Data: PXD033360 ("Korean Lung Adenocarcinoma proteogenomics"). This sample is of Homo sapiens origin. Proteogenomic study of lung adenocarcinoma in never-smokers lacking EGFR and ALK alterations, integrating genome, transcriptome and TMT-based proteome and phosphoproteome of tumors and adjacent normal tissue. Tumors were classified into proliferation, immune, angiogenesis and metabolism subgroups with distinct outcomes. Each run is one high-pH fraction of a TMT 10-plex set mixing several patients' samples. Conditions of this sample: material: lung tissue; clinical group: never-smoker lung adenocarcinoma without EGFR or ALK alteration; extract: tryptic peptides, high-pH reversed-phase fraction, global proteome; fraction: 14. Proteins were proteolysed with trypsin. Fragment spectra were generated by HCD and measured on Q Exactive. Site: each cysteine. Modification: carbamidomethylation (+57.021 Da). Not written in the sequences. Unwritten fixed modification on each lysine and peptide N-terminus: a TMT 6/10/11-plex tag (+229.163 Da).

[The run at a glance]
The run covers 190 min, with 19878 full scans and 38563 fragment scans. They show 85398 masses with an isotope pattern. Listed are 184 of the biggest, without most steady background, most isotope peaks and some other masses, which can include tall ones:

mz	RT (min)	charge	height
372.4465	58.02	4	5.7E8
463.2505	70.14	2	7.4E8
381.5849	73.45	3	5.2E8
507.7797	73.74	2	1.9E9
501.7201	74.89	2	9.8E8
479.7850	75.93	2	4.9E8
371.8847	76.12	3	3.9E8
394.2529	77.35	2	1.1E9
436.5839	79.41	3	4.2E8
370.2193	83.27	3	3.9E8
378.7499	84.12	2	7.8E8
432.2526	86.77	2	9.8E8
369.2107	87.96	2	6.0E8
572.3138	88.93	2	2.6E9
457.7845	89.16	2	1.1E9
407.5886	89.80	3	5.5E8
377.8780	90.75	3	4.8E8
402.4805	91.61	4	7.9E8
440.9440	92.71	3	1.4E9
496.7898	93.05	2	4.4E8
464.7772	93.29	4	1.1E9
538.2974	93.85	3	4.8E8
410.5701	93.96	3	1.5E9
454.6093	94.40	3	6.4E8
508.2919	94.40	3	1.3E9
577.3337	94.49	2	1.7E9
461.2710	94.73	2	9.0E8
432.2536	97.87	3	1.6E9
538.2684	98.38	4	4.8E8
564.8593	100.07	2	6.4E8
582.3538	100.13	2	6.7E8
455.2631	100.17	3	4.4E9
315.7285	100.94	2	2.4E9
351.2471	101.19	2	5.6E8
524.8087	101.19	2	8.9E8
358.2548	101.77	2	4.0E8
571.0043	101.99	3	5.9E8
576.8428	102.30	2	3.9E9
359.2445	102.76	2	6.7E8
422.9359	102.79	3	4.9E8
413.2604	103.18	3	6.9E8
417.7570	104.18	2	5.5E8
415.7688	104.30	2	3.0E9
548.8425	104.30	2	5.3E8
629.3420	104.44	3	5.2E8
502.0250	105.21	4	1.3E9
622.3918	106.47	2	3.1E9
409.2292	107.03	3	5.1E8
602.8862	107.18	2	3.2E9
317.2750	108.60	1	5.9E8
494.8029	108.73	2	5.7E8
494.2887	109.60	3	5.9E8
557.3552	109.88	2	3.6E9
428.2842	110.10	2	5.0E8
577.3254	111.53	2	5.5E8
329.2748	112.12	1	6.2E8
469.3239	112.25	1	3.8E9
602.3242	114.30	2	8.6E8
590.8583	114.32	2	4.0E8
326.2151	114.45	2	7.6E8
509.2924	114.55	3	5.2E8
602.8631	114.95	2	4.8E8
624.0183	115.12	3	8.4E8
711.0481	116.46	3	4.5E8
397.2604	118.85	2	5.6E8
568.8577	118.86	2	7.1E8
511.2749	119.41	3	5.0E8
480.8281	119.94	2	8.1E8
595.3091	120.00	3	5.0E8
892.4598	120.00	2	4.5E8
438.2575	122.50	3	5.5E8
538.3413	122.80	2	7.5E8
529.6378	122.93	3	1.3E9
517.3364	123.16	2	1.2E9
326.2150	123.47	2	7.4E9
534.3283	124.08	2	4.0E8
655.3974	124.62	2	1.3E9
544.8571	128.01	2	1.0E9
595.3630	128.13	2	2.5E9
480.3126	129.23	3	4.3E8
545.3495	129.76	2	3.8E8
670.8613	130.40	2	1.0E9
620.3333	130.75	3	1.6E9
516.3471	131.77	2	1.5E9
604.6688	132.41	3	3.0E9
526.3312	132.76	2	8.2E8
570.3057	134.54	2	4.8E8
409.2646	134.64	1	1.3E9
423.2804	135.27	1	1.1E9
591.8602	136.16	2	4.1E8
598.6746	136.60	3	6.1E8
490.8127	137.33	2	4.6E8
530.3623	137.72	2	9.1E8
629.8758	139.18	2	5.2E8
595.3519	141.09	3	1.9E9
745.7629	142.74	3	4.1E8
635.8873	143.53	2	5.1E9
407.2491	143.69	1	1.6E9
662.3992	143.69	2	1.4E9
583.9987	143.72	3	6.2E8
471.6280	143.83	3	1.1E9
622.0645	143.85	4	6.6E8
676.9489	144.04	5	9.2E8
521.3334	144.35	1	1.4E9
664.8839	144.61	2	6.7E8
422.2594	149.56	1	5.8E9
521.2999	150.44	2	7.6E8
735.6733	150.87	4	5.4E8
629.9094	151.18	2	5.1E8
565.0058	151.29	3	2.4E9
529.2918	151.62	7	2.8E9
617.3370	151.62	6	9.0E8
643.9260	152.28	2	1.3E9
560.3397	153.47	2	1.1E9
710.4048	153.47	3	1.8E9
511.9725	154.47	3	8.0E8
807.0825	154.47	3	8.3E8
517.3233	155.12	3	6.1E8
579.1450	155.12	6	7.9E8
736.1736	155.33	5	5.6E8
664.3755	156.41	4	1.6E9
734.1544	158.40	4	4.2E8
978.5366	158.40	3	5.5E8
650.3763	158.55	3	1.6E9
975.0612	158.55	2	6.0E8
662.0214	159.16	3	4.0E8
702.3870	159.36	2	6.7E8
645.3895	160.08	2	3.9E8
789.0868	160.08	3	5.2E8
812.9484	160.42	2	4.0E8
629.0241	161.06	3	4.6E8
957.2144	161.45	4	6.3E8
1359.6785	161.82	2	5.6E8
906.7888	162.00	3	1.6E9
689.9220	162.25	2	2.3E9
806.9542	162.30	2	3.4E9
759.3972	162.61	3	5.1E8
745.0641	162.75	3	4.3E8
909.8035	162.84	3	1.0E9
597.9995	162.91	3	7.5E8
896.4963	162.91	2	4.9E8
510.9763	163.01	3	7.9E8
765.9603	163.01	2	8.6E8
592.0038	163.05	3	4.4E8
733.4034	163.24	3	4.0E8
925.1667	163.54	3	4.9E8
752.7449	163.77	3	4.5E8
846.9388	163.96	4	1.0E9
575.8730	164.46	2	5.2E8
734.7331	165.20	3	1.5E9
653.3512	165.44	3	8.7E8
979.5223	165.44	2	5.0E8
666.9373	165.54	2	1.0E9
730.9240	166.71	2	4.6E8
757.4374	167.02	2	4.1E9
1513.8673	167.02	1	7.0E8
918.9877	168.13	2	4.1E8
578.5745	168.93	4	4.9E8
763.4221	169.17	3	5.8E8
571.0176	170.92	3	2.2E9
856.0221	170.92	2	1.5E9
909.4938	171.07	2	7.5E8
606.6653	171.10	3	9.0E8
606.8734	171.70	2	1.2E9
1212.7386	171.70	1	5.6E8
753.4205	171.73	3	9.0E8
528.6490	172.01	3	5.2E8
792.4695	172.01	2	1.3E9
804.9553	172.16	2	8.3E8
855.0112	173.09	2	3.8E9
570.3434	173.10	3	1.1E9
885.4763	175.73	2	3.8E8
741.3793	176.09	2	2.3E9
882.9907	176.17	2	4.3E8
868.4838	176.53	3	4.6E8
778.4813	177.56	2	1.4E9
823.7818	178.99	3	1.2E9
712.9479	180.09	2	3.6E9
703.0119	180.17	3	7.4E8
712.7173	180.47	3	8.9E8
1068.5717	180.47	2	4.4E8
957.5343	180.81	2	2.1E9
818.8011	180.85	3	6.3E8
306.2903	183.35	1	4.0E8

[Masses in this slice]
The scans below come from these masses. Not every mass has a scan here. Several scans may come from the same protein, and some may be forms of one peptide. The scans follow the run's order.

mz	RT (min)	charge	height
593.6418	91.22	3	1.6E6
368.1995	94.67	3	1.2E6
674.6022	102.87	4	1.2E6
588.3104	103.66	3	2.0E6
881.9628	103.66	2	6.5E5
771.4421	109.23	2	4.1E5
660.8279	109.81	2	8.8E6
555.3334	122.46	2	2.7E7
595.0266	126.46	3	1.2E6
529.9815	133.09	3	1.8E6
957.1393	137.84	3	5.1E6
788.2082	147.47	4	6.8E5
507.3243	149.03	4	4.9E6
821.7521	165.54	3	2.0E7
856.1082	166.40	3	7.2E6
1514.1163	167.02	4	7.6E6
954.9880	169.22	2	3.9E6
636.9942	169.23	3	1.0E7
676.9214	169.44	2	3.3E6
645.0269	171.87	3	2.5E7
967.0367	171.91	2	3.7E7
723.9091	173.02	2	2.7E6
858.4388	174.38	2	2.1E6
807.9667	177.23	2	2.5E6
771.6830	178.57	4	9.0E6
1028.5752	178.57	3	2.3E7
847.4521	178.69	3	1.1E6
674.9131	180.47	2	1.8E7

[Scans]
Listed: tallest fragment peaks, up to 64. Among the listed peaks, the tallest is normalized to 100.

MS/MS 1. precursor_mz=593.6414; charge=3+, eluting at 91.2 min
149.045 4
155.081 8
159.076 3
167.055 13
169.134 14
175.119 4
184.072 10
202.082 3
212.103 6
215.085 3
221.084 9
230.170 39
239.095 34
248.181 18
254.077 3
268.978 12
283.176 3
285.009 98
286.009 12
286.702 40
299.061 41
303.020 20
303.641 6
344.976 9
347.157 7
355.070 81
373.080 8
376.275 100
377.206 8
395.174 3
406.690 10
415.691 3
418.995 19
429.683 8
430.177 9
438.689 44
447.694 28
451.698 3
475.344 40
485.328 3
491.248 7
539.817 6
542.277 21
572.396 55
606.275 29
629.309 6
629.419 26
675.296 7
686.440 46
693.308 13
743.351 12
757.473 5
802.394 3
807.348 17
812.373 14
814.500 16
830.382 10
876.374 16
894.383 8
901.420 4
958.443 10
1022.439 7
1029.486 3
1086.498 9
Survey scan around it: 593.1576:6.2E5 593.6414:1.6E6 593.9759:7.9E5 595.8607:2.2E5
Proposed peptide: M[Oxidation]NDSNSAGAGGPVK
Conf.: firm
Labelled peaks:
376.28  y1
572.40  y3
686.44  y5
475.34  y2
286.70  y3 2+
230.17  cleaved tag
606.28  b3
629.42  y4
542.28  b3-CH4SO
807.35  b5
814.50  y7
876.37  b6-H2O
693.31  b4
743.35  b5-CH4SO
830.38  b6-CH4SO
958.44  b8-CH4SO
1086.50  b10-CH4SO
377.21  b1
894.38  b6
491.25  b2
1022.44  b8
675.30  b4-H2O
212.10  internal GGP
629.31  b4-CH4SO
757.47  y6
901.42  b7-CH4SO
1029.49  b9-CH4SO

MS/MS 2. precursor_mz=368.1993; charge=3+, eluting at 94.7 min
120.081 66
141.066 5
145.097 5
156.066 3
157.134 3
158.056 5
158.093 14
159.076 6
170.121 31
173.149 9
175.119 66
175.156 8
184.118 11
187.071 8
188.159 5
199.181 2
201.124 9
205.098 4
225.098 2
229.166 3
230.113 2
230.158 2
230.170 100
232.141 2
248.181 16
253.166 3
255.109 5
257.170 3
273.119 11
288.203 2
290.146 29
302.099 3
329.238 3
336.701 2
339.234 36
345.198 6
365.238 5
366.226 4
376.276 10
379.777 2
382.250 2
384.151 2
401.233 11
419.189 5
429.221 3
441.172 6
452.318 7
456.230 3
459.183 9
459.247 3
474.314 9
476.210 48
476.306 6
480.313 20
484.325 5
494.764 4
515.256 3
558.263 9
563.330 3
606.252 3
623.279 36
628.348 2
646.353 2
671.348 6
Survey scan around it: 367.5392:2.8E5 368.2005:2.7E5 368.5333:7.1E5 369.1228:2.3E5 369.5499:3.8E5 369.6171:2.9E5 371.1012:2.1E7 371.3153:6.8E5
Proposed peptide: HIFGEDR
Conf.: good
Labelled peaks:
230.17  cleaved tag
120.08  immonium F
175.12  y1
476.21  y4
339.23  a1
623.28  y5
290.15  y2
480.31  b2
158.09  y1-NH3
273.12  y2-NH3
184.12  b1 2+
459.18  y4-NH3
187.07  internal GE
452.32  a2
159.08  internal GE-CO
419.19  y3
205.10  internal FG
606.25  y5-NH3
302.10  internal GED

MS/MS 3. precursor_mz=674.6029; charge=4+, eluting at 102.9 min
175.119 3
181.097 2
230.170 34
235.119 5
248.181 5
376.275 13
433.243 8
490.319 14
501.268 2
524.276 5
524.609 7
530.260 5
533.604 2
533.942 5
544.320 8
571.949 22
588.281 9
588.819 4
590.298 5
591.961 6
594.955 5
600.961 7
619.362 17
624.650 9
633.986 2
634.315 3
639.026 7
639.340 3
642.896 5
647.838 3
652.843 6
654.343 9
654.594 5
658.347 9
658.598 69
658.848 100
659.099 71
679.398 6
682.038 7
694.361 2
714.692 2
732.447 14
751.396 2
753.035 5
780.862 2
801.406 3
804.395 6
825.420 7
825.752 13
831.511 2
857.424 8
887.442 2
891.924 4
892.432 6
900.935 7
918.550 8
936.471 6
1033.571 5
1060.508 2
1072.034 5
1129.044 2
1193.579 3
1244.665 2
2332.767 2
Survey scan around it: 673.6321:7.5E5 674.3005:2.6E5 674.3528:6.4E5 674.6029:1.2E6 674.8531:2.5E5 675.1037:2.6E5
Proposed peptide: ENDKTEEM[Oxidation]PNDSVLENK
Conf.: good
Labelled peaks:
658.85  precursor-CH4SO 4+ iso1
659.10  precursor-CH4SO 4+ iso2
658.60  precursor-CH4SO 4+
230.17  cleaved tag
619.36  y3
732.45  y4
490.32  y2
376.28  y1
588.28  b3
918.55  y6
652.84  b7 2+
1033.57  y7
831.51  y5
1244.67  y9

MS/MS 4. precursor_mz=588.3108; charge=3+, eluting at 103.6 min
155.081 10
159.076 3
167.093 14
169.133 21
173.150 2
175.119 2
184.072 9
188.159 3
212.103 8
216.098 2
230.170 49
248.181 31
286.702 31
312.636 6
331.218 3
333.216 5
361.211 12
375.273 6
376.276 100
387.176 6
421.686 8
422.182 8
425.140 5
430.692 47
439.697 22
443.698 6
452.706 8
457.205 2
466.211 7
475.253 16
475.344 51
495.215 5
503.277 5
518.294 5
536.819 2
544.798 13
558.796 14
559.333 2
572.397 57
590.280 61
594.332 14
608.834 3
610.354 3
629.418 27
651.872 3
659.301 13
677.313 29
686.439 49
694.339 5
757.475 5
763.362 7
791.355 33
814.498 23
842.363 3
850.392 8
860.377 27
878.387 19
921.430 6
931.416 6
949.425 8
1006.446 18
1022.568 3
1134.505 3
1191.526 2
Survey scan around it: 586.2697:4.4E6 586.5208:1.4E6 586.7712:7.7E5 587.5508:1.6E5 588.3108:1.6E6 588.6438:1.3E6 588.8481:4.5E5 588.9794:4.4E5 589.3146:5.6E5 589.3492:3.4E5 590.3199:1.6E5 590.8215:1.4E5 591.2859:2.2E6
Compared with scan 1, this peptide measures about 15.99 Da lighter. Shared peaks include scan 1's y1, y2, y3, y3 2+, y4, y5, y6 and y7. Shifted by that mass: scan 1's b1 to 361.21, b2 to 475.25, b3 to 590.28, b4 to 677.31, b5 to 791.36.
Proposed peptide: MNDSNSAGAGGPVK
Conf.: firm
Labelled peaks:
376.28  y1
590.28  b3
572.40  y3
475.34  y2
230.17  cleaved tag
686.44  y5
791.36  b5
286.70  y3 2+
677.31  b4
629.42  y4
860.38  b6-H2O
814.50  y7
878.39  b6
1006.45  b8
475.25  b2
659.30  b4-H2O
361.21  b1
155.08  internal GP
212.10  internal GGP
949.43  b7
850.39  a6
763.36  a5
931.42  b7-H2O
921.43  a7
757.48  y6
333.22  a1
159.08  internal SA
1134.51  b10
216.10  internal SAG
1191.53  b11

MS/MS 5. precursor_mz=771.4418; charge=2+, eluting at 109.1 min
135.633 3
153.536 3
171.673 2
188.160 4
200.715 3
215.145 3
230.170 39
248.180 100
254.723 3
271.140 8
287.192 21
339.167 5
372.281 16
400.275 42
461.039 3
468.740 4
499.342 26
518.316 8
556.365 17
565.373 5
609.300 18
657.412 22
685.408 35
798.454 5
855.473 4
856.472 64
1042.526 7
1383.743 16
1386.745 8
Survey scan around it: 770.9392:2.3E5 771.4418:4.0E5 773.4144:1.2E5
Proposed peptide: no confident match

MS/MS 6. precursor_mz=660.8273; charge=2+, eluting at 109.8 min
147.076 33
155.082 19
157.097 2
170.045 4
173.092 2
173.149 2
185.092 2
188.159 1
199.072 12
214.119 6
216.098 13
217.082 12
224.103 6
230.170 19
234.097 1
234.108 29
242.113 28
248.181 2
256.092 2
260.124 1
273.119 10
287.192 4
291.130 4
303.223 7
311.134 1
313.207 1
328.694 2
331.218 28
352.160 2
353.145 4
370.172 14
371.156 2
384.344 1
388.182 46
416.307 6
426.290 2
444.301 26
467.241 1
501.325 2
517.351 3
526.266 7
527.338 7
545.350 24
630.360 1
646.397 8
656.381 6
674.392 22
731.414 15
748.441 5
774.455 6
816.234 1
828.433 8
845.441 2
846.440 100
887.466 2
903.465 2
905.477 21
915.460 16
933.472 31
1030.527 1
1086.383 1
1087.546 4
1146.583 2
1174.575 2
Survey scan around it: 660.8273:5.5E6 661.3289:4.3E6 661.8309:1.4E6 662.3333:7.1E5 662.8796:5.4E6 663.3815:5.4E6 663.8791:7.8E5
Proposed peptide: TLTEGDSPGSQ
Conf.: firm
Labelled peaks:
846.44  b6
388.18  y4
147.08  y1
933.47  b7
234.11  y2
242.11  internal SPG
331.22  b1
444.30  b2
545.35  b3
674.39  b4
905.48  a7
230.17  cleaved tag
155.08  internal PG
915.46  b7-H2O
731.41  b5
370.17  y4-H2O
216.10  y2-H2O
217.08  y2-NH3
273.12  y3-H2O
828.43  b6-H2O
646.40  a4
303.22  a1
527.34  b3-H2O
224.10  internal SPG-H2O
416.31  a2
656.38  b4-H2O
291.13  y3
1087.55  b9
517.35  a3
1146.58  a10
185.09  internal SP
157.10  internal SP-CO
1174.58  b10
371.16  y4-NH3
426.29  b2-H2O
1030.53  b8

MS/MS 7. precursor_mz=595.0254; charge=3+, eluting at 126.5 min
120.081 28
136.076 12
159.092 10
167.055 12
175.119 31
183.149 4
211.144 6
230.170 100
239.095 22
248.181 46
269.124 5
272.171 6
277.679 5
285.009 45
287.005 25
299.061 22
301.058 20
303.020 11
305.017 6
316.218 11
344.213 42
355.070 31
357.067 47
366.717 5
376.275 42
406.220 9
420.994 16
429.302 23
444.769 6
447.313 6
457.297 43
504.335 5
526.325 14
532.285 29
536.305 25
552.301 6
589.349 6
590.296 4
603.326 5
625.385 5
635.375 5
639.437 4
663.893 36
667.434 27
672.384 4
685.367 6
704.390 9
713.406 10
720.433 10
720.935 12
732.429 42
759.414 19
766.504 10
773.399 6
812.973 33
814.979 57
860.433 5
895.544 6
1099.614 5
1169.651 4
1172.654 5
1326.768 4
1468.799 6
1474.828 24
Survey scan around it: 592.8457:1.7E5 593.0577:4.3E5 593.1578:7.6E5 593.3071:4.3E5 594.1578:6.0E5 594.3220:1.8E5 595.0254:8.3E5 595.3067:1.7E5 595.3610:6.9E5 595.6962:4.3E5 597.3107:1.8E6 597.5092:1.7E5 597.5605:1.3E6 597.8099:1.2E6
Proposed peptide: NLPIVERPVCK
Conf.: fair
Other candidates: NLPLVERPVCK [speculative]
The I/L forms fit the peaks equally well.
Labelled peaks (first sequence):
230.17  cleaved tag
457.30  b2
732.43  y4
376.28  y1
344.21  b1
663.89  y9 2+
667.43  b4
536.31  y2
429.30  a2
526.33  b7 2+
720.94  y10 2+ iso1
316.22  a1
720.43  y10 2+
766.50  b5
444.77  y5 2+
895.54  b6
589.35  precursor-NH3 3+
635.38  y3
366.72  y4 2+
1099.61  y7-NH3
639.44  a4
1326.77  y9

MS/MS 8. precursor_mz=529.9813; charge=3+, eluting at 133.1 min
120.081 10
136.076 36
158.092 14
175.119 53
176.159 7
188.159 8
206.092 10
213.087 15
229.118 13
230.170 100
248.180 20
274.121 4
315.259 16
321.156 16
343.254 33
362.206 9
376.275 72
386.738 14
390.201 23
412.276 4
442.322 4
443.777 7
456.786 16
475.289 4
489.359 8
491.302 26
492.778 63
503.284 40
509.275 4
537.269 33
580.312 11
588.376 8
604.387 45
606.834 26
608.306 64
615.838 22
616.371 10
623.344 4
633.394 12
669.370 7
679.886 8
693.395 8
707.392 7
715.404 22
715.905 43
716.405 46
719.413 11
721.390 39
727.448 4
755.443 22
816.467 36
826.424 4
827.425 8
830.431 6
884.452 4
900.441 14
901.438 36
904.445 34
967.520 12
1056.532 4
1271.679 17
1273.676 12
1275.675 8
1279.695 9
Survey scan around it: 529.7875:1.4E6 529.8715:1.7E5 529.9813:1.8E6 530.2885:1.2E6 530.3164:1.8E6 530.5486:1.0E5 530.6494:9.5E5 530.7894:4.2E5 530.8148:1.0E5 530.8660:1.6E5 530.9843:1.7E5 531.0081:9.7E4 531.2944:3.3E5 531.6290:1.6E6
Proposed peptide: LCLRPDIDK
Conf.: firm
Labelled peaks:
230.17  cleaved tag
376.28  y1
492.78  b6 2+
604.39  y3
503.28  b2
816.47  y5
343.25  b1
491.30  y2
606.83  b8 2+
755.44  b4-NH3
315.26  a1
386.74  b4 2+
967.52  b6-NH3
719.41  y4
616.37  b3
588.38  a3
475.29  a2
623.34  y8 2+

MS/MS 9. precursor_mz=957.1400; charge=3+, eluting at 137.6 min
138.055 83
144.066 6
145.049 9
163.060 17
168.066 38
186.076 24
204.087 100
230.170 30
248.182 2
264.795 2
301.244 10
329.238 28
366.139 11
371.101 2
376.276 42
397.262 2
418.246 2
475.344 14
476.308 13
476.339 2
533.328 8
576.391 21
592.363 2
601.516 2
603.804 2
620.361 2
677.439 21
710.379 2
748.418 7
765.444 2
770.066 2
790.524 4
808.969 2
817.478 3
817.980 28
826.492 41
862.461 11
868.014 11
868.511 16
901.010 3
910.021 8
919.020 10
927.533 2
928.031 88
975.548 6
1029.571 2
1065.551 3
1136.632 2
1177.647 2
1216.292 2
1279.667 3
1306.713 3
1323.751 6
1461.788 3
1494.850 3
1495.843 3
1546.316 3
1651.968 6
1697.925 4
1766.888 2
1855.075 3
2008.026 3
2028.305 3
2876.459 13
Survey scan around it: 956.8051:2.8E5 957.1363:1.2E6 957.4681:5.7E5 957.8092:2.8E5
Proposed peptide: VFGSQN[Glycan:HexNAc2Hex5]LTTVK at M+1
Conf.: good
Labelled peaks:
204.09  oxonium HexNAc
928.03  Y1 2+
138.06  oxonium HexNAc fragment
376.28  y1
826.49  Y0 2+
168.07  oxonium HexNAc-2H2O
230.17  cleaved tag
329.24  b1
186.08  oxonium HexNAc-H2O
677.44  y4
576.39  y3
475.34  y2
476.31  b2
366.14  oxonium HexHexNAc
862.46  b6
301.24  a1
533.33  b3
748.42  b5
1323.75  y10
975.55  b7
1651.97  Y0
144.07  oxonium HexNAc fragment
790.52  y5
1306.71  y10-NH3
620.36  b4
1029.57  Y2 2+
1177.65  b9
592.36  a4

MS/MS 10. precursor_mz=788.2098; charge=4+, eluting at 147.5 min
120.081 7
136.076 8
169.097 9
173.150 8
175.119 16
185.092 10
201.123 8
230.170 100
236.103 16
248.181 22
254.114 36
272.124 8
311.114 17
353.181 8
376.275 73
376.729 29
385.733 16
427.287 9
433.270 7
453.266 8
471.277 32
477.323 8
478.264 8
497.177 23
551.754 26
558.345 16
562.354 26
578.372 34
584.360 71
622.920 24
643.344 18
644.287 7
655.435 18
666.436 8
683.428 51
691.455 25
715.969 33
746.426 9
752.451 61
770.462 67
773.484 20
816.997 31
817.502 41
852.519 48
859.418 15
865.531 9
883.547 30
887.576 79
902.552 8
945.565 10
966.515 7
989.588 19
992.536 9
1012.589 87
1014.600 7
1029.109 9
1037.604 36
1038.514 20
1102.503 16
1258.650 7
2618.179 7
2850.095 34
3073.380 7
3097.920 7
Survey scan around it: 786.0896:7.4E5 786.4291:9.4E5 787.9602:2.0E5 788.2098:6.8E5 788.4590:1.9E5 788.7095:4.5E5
Proposed peptide: M[Oxidation]GTLVSLEPSSVASDVSKPVLTTK
Conf.: good
Labelled peaks:
230.17  cleaved tag
1012.59  b8-CH4SO
887.58  y6
376.28  y1
584.36  b4-CH4SO
770.46  b6-CH4SO
683.43  b5-CH4SO
852.52  y12 2+
817.50  y11 2+ iso1
254.11  internal PSS-H2O
1037.60  y16 2+
578.37  y3
715.97  y9 2+
471.28  b3-CH4SO
817.00  y11 2+
883.55  b7-CH4SO
691.46  y4
622.92  y7 2+
773.48  y10 2+
945.57  y14 2+
666.44  y8 2+
477.32  y2
272.12  internal PSS
Another precursor seems to contribute: GPCVSENELGVGGTSQWK/3 at m/z 788.41, with y2 562.35, b4 643.34, b6 859.42, y7 992.54, b8 1102.50

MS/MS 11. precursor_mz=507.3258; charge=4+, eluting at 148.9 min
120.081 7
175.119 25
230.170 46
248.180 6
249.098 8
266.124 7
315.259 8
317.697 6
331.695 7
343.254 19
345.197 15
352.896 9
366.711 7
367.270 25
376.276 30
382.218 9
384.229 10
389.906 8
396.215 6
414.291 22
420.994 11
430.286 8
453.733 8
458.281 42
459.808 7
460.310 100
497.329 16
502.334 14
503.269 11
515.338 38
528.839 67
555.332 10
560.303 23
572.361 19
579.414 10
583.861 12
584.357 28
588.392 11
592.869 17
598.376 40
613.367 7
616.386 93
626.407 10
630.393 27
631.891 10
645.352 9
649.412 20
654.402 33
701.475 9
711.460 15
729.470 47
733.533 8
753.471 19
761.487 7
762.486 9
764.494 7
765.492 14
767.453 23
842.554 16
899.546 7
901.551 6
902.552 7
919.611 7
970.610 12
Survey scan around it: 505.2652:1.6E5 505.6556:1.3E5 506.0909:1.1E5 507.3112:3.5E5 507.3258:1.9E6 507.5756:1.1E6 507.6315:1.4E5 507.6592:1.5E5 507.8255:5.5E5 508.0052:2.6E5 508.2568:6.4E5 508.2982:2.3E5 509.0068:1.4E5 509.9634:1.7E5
Proposed peptide: LATTILQHWKK
Conf.: firm
Labelled peaks:
460.31  y3 2+
616.39  b4
528.84  y4 2+
729.47  b5
230.17  cleaved tag
598.38  b4-H2O
515.34  b3
376.28  y1
584.36  y5-NH3 2+
367.27  y2 2+
414.29  b2
649.41  y6 2+
343.25  b1
592.87  y5 2+
842.55  b6
497.33  b3-H2O
711.46  b5-H2O
970.61  b7
588.39  a4
701.48  a5
352.90  y4 3+
733.53  y2
315.26  a1
919.61  y3
266.12  internal QH

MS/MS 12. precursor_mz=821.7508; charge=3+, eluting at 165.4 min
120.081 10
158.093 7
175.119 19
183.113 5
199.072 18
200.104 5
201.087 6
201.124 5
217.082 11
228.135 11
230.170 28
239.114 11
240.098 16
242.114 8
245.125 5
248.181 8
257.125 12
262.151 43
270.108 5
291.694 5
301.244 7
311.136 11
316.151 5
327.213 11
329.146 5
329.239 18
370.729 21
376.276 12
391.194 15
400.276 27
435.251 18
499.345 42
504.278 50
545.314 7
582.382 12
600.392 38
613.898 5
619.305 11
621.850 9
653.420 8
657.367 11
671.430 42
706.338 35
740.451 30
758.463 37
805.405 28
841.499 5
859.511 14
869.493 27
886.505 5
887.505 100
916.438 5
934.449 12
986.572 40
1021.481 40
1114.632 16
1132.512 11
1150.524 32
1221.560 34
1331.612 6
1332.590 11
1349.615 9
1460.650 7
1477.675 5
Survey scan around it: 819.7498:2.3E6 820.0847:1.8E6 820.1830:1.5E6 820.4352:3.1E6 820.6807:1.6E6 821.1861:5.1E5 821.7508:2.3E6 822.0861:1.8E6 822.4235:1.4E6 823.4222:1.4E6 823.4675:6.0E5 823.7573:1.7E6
Proposed peptide: VAVTASEVQQAESEVSDIESR
Conf.: firm
Labelled peaks:
887.51  b7
504.28  y4
262.15  y2
671.43  b5
499.35  b3
986.57  b8
1021.48  y9
600.39  b4
758.46  b6
706.34  y6
1221.56  y11
1150.52  y10
740.45  b6-H2O
230.17  cleaved tag
805.41  y7
400.28  b2
869.49  b7-H2O
175.12  y1
329.24  b1
199.07  internal SE-H2O
1114.63  b9
391.19  y3
859.51  a7
582.38  b4-H2O
934.45  y8
257.13  internal QQ
311.14  internal QAE-H2O
619.31  y5
228.14  internal VQ
1132.51  y10-H2O
1332.59  y12-NH3
217.08  internal SE
1349.62  y12
653.42  b5-H2O
301.24  a1
158.09  y1-NH3
1460.65  y13-NH3
201.09  internal AE
1331.61  y12-H2O
201.12  internal VT
183.11  internal VT-H2O
316.15  internal SEV
245.13  y2-NH3
1477.68  y13
200.10  internal QA
329.15  internal QAE
916.44  y8-H2O

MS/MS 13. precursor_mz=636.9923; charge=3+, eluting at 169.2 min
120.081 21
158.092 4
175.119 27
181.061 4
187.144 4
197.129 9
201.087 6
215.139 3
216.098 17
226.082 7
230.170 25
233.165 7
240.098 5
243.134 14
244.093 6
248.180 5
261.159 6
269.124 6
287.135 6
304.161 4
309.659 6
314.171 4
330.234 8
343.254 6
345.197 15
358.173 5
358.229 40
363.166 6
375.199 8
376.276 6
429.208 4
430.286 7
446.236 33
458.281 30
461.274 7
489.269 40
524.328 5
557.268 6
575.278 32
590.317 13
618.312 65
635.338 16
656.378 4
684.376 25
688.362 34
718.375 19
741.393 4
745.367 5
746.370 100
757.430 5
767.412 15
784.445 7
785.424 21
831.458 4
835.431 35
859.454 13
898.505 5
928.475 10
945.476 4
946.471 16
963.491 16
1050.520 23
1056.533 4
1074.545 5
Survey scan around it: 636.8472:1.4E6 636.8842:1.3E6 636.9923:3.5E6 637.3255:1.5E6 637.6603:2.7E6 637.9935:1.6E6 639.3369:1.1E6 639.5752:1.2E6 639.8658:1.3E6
Proposed peptide: QMEQISQFLQ[Deamidated]AAER
Conf.: firm
Labelled peaks:
746.37  b4
618.31  b3
358.23  b1
489.27  b2
835.43  y7
688.36  y6
446.24  y4
575.28  y5
175.12  y1
230.17  cleaved tag
1050.52  y9
120.08  immonium F
718.38  a4
216.10  internal SQ
963.49  y8
243.13  internal LQ[Deamidated]
590.32  a3
859.45  b5
928.48  b6-H2O
375.20  y3
330.23  a1
233.17  internal FL-CO
461.27  a2
201.09  internal Q[Deamidated]A
557.27  y5-H2O
287.14  y2-NH3
261.16  internal FL
363.17  internal SQF
1074.55  b7
358.17  y3-NH3
158.09  y1-NH3
831.46  a5
304.16  y2
945.48  y8-H2O
429.21  y4-NH3
314.17  internal LQ[Deamidated]A
1056.53  b7-H2O
215.14  internal LQ[Deamidated]-CO

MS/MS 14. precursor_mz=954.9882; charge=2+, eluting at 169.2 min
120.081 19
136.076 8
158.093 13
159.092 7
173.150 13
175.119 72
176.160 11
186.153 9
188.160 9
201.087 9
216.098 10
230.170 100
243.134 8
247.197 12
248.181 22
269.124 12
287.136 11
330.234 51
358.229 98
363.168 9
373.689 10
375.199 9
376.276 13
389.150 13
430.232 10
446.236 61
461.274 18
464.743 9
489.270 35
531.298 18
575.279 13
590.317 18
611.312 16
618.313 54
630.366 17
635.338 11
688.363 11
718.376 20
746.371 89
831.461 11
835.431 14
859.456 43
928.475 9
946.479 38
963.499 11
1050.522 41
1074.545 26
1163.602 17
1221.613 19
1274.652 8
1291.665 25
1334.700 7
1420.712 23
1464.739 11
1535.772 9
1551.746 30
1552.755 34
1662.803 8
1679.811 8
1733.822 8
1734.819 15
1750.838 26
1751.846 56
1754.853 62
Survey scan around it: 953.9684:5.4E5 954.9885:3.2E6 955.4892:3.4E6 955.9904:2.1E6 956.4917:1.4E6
The same neutral mass as scan 13, at another charge and at about the same time. Recurring here: scan 13's y1, y3, y4, y5, y6, y7, y8 and y9.
Proposed peptide: QMEQISQFLQ[Deamidated]AAER
Conf.: firm
Labelled peaks:
230.17  cleaved tag
358.23  b1
746.37  b4
175.12  y1
446.24  y4
618.31  b3
330.23  a1
859.46  b5
1050.52  y9
946.48  b6
489.27  b2
1552.76  y13 iso1
1551.75  y13
1074.55  b7
1291.67  y11
1420.71  y12
718.38  a4
1221.61  b8
120.08  immonium F
590.32  a3
461.27  a2
1163.60  y10
835.43  y7
575.28  y5
158.09  y1-NH3
389.15  internal MEQ
963.50  y8
287.14  y2-NH3
688.36  y6
831.46  a5
216.10  internal SQ
375.20  y3
363.17  internal SQF
928.48  b6-H2O
201.09  internal Q[Deamidated]A
243.13  internal LQ[Deamidated]
1334.70  b9

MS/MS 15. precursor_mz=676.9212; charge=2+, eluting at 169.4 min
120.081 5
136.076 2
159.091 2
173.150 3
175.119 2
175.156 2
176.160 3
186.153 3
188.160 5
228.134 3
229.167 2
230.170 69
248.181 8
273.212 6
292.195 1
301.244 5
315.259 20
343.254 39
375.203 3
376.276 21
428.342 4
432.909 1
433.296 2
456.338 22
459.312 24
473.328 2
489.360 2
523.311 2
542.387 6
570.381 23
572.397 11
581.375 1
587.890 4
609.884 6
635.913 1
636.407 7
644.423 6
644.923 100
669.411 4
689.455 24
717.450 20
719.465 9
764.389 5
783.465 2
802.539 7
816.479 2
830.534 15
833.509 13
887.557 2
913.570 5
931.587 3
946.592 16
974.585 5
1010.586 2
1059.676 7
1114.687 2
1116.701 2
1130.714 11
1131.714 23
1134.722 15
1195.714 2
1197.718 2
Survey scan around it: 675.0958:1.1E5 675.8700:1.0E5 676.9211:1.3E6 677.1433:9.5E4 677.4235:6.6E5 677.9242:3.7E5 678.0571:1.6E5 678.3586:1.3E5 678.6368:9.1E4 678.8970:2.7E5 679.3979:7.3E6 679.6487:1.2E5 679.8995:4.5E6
Proposed peptide: LLNFLM[Oxidation]K
Conf.: firm
Labelled peaks:
644.92  precursor-CH4SO 2+
230.17  cleaved tag
343.25  b1
689.46  a4
459.31  y2-CH4SO
570.38  b3
456.34  b2
376.28  y1
717.45  b4
315.26  a1
946.59  y6-CH4SO
830.53  b5
833.51  y5-CH4SO
572.40  y3-CH4SO
719.47  y4-CH4SO
802.54  a5
542.39  a3
120.08  immonium F
913.57  b6-CH4SO
428.34  a2
375.20  internal LNF
523.31  y2
1010.59  y6
783.47  y4

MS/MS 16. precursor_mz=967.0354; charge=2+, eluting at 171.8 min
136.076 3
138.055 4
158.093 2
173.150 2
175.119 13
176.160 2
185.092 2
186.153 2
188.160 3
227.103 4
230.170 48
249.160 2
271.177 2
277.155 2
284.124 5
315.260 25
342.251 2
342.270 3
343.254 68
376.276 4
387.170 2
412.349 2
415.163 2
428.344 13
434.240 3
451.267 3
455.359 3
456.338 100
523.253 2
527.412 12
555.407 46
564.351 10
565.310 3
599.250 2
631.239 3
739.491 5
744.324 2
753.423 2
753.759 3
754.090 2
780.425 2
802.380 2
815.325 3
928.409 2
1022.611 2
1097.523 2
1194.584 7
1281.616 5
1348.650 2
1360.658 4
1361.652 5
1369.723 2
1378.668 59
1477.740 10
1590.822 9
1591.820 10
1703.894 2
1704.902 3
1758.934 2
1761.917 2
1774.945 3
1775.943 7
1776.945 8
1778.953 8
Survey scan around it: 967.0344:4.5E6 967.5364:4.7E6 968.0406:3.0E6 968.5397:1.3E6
Proposed peptide: LLVPSPEGMSEIYLR
Conf.: firm
Labelled peaks:
456.34  b2
343.25  b1
1378.67  y12
230.17  cleaved tag
555.41  b3
315.26  a1
175.12  y1
428.34  a2
527.41  a3
1591.82  y14 iso1
564.35  y4
1477.74  y13
1590.82  y14
1194.58  y10
739.49  b5
284.12  internal PEG
1361.65  y12-NH3
1281.62  y11
1360.66  y12-H2O
227.10  internal PE
451.27  y3
136.08  immonium Y
631.24  internal PEGMSE
434.24  y3-NH3
249.16  internal IY-CO
271.18  y2-NH3
1022.61  b8
599.25  internal PSPEGM
158.09  y1-NH3
780.43  y6
277.16  internal IY
1369.72  b11
1097.52  y9
185.09  internal PS
415.16  internal PEGM

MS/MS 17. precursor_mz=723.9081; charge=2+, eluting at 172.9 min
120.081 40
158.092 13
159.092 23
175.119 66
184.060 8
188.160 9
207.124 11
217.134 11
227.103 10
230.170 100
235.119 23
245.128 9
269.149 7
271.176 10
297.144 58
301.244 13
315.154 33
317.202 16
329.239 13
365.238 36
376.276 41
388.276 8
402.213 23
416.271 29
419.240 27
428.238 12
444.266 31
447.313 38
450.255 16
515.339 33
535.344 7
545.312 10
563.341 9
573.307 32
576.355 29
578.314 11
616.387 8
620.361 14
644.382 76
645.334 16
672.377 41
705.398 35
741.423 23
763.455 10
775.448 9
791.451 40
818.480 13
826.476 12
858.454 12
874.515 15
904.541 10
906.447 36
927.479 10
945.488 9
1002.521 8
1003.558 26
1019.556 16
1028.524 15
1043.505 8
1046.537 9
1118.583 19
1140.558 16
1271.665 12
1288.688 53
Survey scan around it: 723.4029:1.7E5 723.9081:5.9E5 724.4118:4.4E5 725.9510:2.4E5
Proposed peptide: VDEVWSTLLR
Conf.: firm
Labelled peaks:
230.17  cleaved tag
644.38  a4
175.12  y1
672.38  b4
573.31  b3
444.27  b2
416.27  a2
1003.56  y8
159.09  immonium W
1118.58  y9
874.52  y7
1028.52  b7-H2O
158.09  y1-NH3
301.24  a1
329.24  b1
858.45  b5
927.48  b6-H2O
271.18  y2-NH3
545.31  a3
1046.54  b7
775.45  y6
945.49  b6

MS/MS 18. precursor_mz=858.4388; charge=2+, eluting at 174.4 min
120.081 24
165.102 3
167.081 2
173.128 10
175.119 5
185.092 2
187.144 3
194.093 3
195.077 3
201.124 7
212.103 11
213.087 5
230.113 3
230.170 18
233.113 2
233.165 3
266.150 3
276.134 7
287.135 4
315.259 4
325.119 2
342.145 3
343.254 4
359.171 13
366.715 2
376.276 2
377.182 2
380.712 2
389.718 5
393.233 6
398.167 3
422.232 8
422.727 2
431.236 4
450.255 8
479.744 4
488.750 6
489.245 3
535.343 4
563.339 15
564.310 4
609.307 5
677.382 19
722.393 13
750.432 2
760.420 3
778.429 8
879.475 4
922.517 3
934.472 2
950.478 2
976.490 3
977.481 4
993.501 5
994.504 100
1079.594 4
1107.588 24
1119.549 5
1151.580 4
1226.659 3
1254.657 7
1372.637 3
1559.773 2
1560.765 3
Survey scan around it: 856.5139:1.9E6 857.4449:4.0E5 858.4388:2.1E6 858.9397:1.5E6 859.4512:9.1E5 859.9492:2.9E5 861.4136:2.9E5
Proposed peptide: YGINTTDIFQTVD
Conf.: firm
Labelled peaks:
994.50  b7
1107.59  b8
120.08  immonium F
677.38  b4
230.17  cleaved tag
563.34  b3
359.17  internal FQT-H2O
212.10  internal QT-H2O
173.13  internal TV-CO
450.26  b2
778.43  b5
1254.66  b9
201.12  internal TV
276.13  internal FQ
393.23  b1
879.48  b6
535.34  a3
1079.59  a8
977.48  b7-NH3
976.49  b7-H2O
1226.66  a9
760.42  b5-H2O
230.11  internal QT
377.18  internal FQT
750.43  a5
233.11  y2

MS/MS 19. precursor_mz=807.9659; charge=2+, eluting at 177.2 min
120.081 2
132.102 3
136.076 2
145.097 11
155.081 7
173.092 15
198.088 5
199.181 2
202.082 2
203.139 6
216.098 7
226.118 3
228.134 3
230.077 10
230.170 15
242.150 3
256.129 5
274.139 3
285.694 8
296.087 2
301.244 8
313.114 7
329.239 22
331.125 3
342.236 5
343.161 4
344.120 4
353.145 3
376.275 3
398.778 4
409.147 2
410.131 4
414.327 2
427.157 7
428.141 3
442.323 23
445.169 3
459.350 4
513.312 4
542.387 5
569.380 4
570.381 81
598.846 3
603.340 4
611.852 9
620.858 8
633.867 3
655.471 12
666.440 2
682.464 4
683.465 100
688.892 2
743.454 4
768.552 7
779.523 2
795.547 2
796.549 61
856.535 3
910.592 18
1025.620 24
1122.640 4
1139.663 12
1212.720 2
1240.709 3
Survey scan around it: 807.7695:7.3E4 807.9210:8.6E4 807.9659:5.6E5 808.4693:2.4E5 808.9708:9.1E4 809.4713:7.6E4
Proposed peptide: VLQLINDNTATAL
Conf.: firm
Labelled peaks:
683.47  b4
570.38  b3
796.55  b5
1025.62  b7
442.32  b2
329.24  b1
910.59  b6
230.17  cleaved tag
173.09  internal TA
655.47  a4
1139.66  b8
145.10  internal TA-CO
230.08  internal ND
301.24  a1
155.08  internal TA-H2O
768.55  a5
216.10  internal NT
313.11  internal DNT-H2O
203.14  y2
256.13  internal TAT-H2O
542.39  a3
198.09  internal NT-H2O
344.12  internal NDN
1122.64  b8-NH3
343.16  internal IND
445.17  internal NDNT
242.15  internal LQ
132.10  y1
1240.71  b9
228.13  internal IN
274.14  internal TAT
331.13  internal DNT
666.44  b4-NH3
779.52  b5-NH3
1212.72  a9
414.33  a2
202.08  internal ND-CO

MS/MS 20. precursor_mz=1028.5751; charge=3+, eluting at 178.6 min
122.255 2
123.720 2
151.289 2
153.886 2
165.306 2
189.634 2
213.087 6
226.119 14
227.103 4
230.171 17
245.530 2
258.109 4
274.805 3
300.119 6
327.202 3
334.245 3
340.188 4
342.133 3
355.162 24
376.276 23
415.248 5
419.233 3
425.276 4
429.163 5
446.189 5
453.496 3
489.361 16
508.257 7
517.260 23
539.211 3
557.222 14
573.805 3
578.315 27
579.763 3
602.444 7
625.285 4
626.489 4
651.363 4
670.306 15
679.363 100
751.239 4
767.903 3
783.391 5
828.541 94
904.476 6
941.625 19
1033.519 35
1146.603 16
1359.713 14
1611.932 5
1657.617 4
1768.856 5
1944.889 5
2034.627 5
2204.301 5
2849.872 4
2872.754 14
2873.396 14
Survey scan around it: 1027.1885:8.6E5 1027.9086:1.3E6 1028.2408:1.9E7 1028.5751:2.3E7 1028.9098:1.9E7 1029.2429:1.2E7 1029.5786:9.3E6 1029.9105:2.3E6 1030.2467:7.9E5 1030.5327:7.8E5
Proposed peptide: NAYTPQEIVGGIPDSEQLLPELLK at M+1
Conf.: firm
Labelled peaks:
679.36  b4
828.54  y5
1033.52  b7
578.32  b3
355.16  internal PQE
376.28  y1
941.63  y6
230.17  cleaved tag
489.36  y2
1146.60  b8
670.31  internal PDSEQL
557.22  internal PDSEQ
226.12  internal PQ
1359.71  b11
602.44  y3
300.12  internal PDS
213.09  internal PD
904.48  b6
429.16  internal PDSE
415.25  b2
651.36  a4
340.19  internal LPE
258.11  internal QE
227.10  internal PE
327.20  internal IVGG

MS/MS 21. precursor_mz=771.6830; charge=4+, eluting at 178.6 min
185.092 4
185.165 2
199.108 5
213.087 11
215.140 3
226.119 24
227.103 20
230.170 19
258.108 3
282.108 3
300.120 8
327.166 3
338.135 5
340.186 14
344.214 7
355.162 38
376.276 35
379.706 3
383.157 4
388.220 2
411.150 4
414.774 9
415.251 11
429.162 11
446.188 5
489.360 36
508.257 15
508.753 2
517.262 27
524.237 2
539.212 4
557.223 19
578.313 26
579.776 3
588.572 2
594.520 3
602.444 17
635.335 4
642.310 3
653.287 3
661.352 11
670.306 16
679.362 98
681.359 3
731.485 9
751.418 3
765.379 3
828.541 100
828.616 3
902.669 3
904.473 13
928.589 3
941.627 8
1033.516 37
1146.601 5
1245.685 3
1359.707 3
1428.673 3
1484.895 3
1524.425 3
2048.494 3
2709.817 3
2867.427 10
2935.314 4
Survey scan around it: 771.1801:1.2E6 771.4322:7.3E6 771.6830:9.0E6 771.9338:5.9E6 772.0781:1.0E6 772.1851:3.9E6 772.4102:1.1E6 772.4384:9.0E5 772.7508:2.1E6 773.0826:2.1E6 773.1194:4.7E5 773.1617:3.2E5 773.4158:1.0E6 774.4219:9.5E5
Proposed peptide: NAYTPQEIVGGIPDSEQLLPELLK at M+1
Conf.: firm
Labelled peaks:
828.54  y5
679.36  b4
355.16  internal PQE
1033.52  b7
489.36  y2
376.28  y1
578.31  b3
226.12  internal PQ
227.10  internal PE
230.17  cleaved tag
557.22  internal PDSEQ
602.44  y3
670.31  internal PDSEQL
340.19  internal LPE
904.47  b6
415.25  b2
429.16  internal PDSE
213.09  internal PD
661.35  b4-H2O
414.77  y5 2+
731.49  y4
300.12  internal PDS
941.63  y6
344.21  b1
199.11  internal TP
1146.60  b8
185.09  internal PD-CO
1359.71  b11
282.11  internal PDS-H2O
258.11  internal QE
327.17  internal TPQ

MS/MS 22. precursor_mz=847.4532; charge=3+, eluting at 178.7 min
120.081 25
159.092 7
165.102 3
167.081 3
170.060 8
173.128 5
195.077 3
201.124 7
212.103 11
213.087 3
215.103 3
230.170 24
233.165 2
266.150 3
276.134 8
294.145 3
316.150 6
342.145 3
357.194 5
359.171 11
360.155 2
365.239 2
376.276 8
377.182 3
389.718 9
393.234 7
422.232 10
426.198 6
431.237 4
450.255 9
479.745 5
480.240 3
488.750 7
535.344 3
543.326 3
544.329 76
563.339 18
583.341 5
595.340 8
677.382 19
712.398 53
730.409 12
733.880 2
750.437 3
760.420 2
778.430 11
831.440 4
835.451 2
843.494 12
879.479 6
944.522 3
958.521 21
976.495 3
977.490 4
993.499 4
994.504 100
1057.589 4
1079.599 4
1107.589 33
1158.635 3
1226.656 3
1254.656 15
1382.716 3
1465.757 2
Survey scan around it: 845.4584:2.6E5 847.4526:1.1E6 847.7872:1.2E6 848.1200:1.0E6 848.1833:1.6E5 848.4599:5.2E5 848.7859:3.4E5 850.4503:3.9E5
Against scan 18, this peptide measures about 824.47 Da heavier. The peaks in common include that scan's b2, b3, b4, b5, b6, b7, b8 and b9. Shifted by that mass: scan 18's y2 to 1057.59 (y7 here).
Proposed peptide: YGINTTDIFQTVDLWE[Dehydrated]GK
Conf.: good
Labelled peaks:
994.50  b7
544.33  y3
712.40  y4-H2O
1107.59  b8
120.08  immonium F
230.17  cleaved tag
958.52  y6
677.38  b4
563.34  b3
1254.66  b9
730.41  y4
843.49  y5
359.17  internal FQT-H2O
778.43  b5
450.26  b2
276.13  internal FQ
376.28  y1
201.12  internal TV
393.23  b1
159.09  immonium W
879.48  b6
316.15  internal TVD
173.13  internal TV-CO
357.19  y4-NH3 2+
831.44  y12 2+
1057.59  y7
1079.60  a8
535.34  a3
1226.66  a9
1158.64  y8
377.18  internal FQT
750.44  a5
976.50  b7-H2O
215.10  internal VD
1382.72  b10
365.24  a1
1465.76  b11-H2O
760.42  b5-H2O

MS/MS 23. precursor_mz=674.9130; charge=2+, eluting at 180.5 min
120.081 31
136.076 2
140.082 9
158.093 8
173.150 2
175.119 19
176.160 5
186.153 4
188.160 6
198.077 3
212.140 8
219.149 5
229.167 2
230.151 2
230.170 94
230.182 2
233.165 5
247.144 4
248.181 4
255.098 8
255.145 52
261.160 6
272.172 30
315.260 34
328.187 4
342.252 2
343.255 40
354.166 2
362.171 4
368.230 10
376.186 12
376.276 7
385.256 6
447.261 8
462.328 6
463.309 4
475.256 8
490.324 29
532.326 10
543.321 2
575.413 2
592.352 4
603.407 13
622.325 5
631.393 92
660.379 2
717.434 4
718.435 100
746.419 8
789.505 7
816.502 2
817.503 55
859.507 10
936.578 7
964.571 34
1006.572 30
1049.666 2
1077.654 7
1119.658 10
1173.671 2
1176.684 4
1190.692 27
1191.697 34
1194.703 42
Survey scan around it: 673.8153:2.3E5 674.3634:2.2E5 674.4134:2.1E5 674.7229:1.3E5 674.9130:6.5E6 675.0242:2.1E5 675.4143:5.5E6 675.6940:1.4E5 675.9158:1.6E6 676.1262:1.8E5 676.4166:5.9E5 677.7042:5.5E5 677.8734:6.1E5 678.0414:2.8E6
Proposed peptide: IFLDVFLPR
Conf.: firm
Labelled peaks:
718.44  b4
230.17  cleaved tag
631.39  y5
817.50  b5
255.15  y2-NH3
343.26  b1
315.26  a1
964.57  b6
120.08  immonium F
1006.57  y8
272.17  y2
490.32  b2
175.12  y1
603.41  b3
376.19  internal FLD
532.33  y4
859.51  y7
368.23  y3-NH3
158.09  y1-NH3
475.26  internal FLDV
746.42  y6
936.58  a6
1077.65  b7
789.51  a5
462.33  a2
385.26  y3
261.16  internal FL
233.17  internal FL-CO
219.15  internal VF-CO
247.14  internal VF
328.19  internal LDV
362.17  internal DVF
575.41  a3
1049.67  a7

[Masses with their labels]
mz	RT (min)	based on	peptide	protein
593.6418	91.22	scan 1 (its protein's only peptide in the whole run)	M[Oxidation]NDSNSAGAGGPVK	RAB8B (rests on one peptide)
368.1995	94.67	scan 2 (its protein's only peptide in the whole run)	HIFGEDR	OFD1 (rests on one peptide)
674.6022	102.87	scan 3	ENDKTEEM[Oxidation]PNDSVLENK	NASP
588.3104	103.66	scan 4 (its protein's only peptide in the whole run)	MNDSNSAGAGGPVK	RAB8B (rests on one peptide)
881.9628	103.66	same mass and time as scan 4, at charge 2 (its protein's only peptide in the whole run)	MNDSNSAGAGGPVK	RAB8B (rests on one peptide)
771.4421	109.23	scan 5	unknown	-
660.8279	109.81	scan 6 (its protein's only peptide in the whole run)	TLTEGDSPGSQ	CYB561 (rests on one peptide)
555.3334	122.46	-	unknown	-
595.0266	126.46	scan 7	NLPIVERPVCK (I or L uncertain)	F2
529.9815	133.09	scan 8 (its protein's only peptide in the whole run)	LCLRPDIDK	PLCB3 (rests on one peptide)
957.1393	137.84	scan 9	VFGSQN[Glycan:HexNAc2Hex5]LTTVK at M+1	HYOU1
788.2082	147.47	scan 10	M[Oxidation]GTLVSLEPSSVASDVSKPVLTTK	PSMG3
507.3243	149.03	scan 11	LATTILQHWKK	PRKDC
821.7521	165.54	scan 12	VAVTASEVQQAESEVSDIESR	MLPH
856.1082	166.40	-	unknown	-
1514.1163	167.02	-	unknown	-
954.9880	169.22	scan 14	QMEQISQFLQ[Deamidated]AAER	TAGLN2
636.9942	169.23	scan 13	QMEQISQFLQ[Deamidated]AAER	TAGLN2
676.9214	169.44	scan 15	LLNFLM[Oxidation]K	PRKDC
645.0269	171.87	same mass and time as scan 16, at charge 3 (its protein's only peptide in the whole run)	LLVPSPEGMSEIYLR	FERMT3 (rests on one peptide)
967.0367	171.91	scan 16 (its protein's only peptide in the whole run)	LLVPSPEGMSEIYLR	FERMT3 (rests on one peptide)
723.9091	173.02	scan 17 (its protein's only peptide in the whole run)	VDEVWSTLLR	GALNT5 (rests on one peptide)
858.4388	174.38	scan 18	YGINTTDIFQTVD	TAGLN2
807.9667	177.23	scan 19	VLQLINDNTATAL	HYOU1
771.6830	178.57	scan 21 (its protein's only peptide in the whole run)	NAYTPQEIVGGIPDSEQLLPELLK at M+1	GALNS (rests on one peptide)
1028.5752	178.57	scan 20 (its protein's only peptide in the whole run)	NAYTPQEIVGGIPDSEQLLPELLK at M+1	GALNS (rests on one peptide)
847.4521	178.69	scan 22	YGINTTDIFQTVDLWE[Dehydrated]GK	TAGLN2
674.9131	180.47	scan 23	IFLDVFLPR	PRKDC

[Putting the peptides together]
- Scans 9 and 19: 2 peptides of Hypoxia up-regulated protein 1 (HYOU1, Q9Y4L1). These scans cover residues 199-211 and 510-520 of its 999 residues.
- Scans 11, 15 and 23: 3 peptides of DNA-dependent protein kinase catalytic subunit (PRKDC, P78527). These scans cover residues 905-913, 1618-1628 and 2215-2221 of its 4128 residues.
- Scans 13, 14, 18 and 22: 3 peptides of Transgelin-2 (TAGLN2, P37802). These scans cover residues 89-120 of its 199 residues.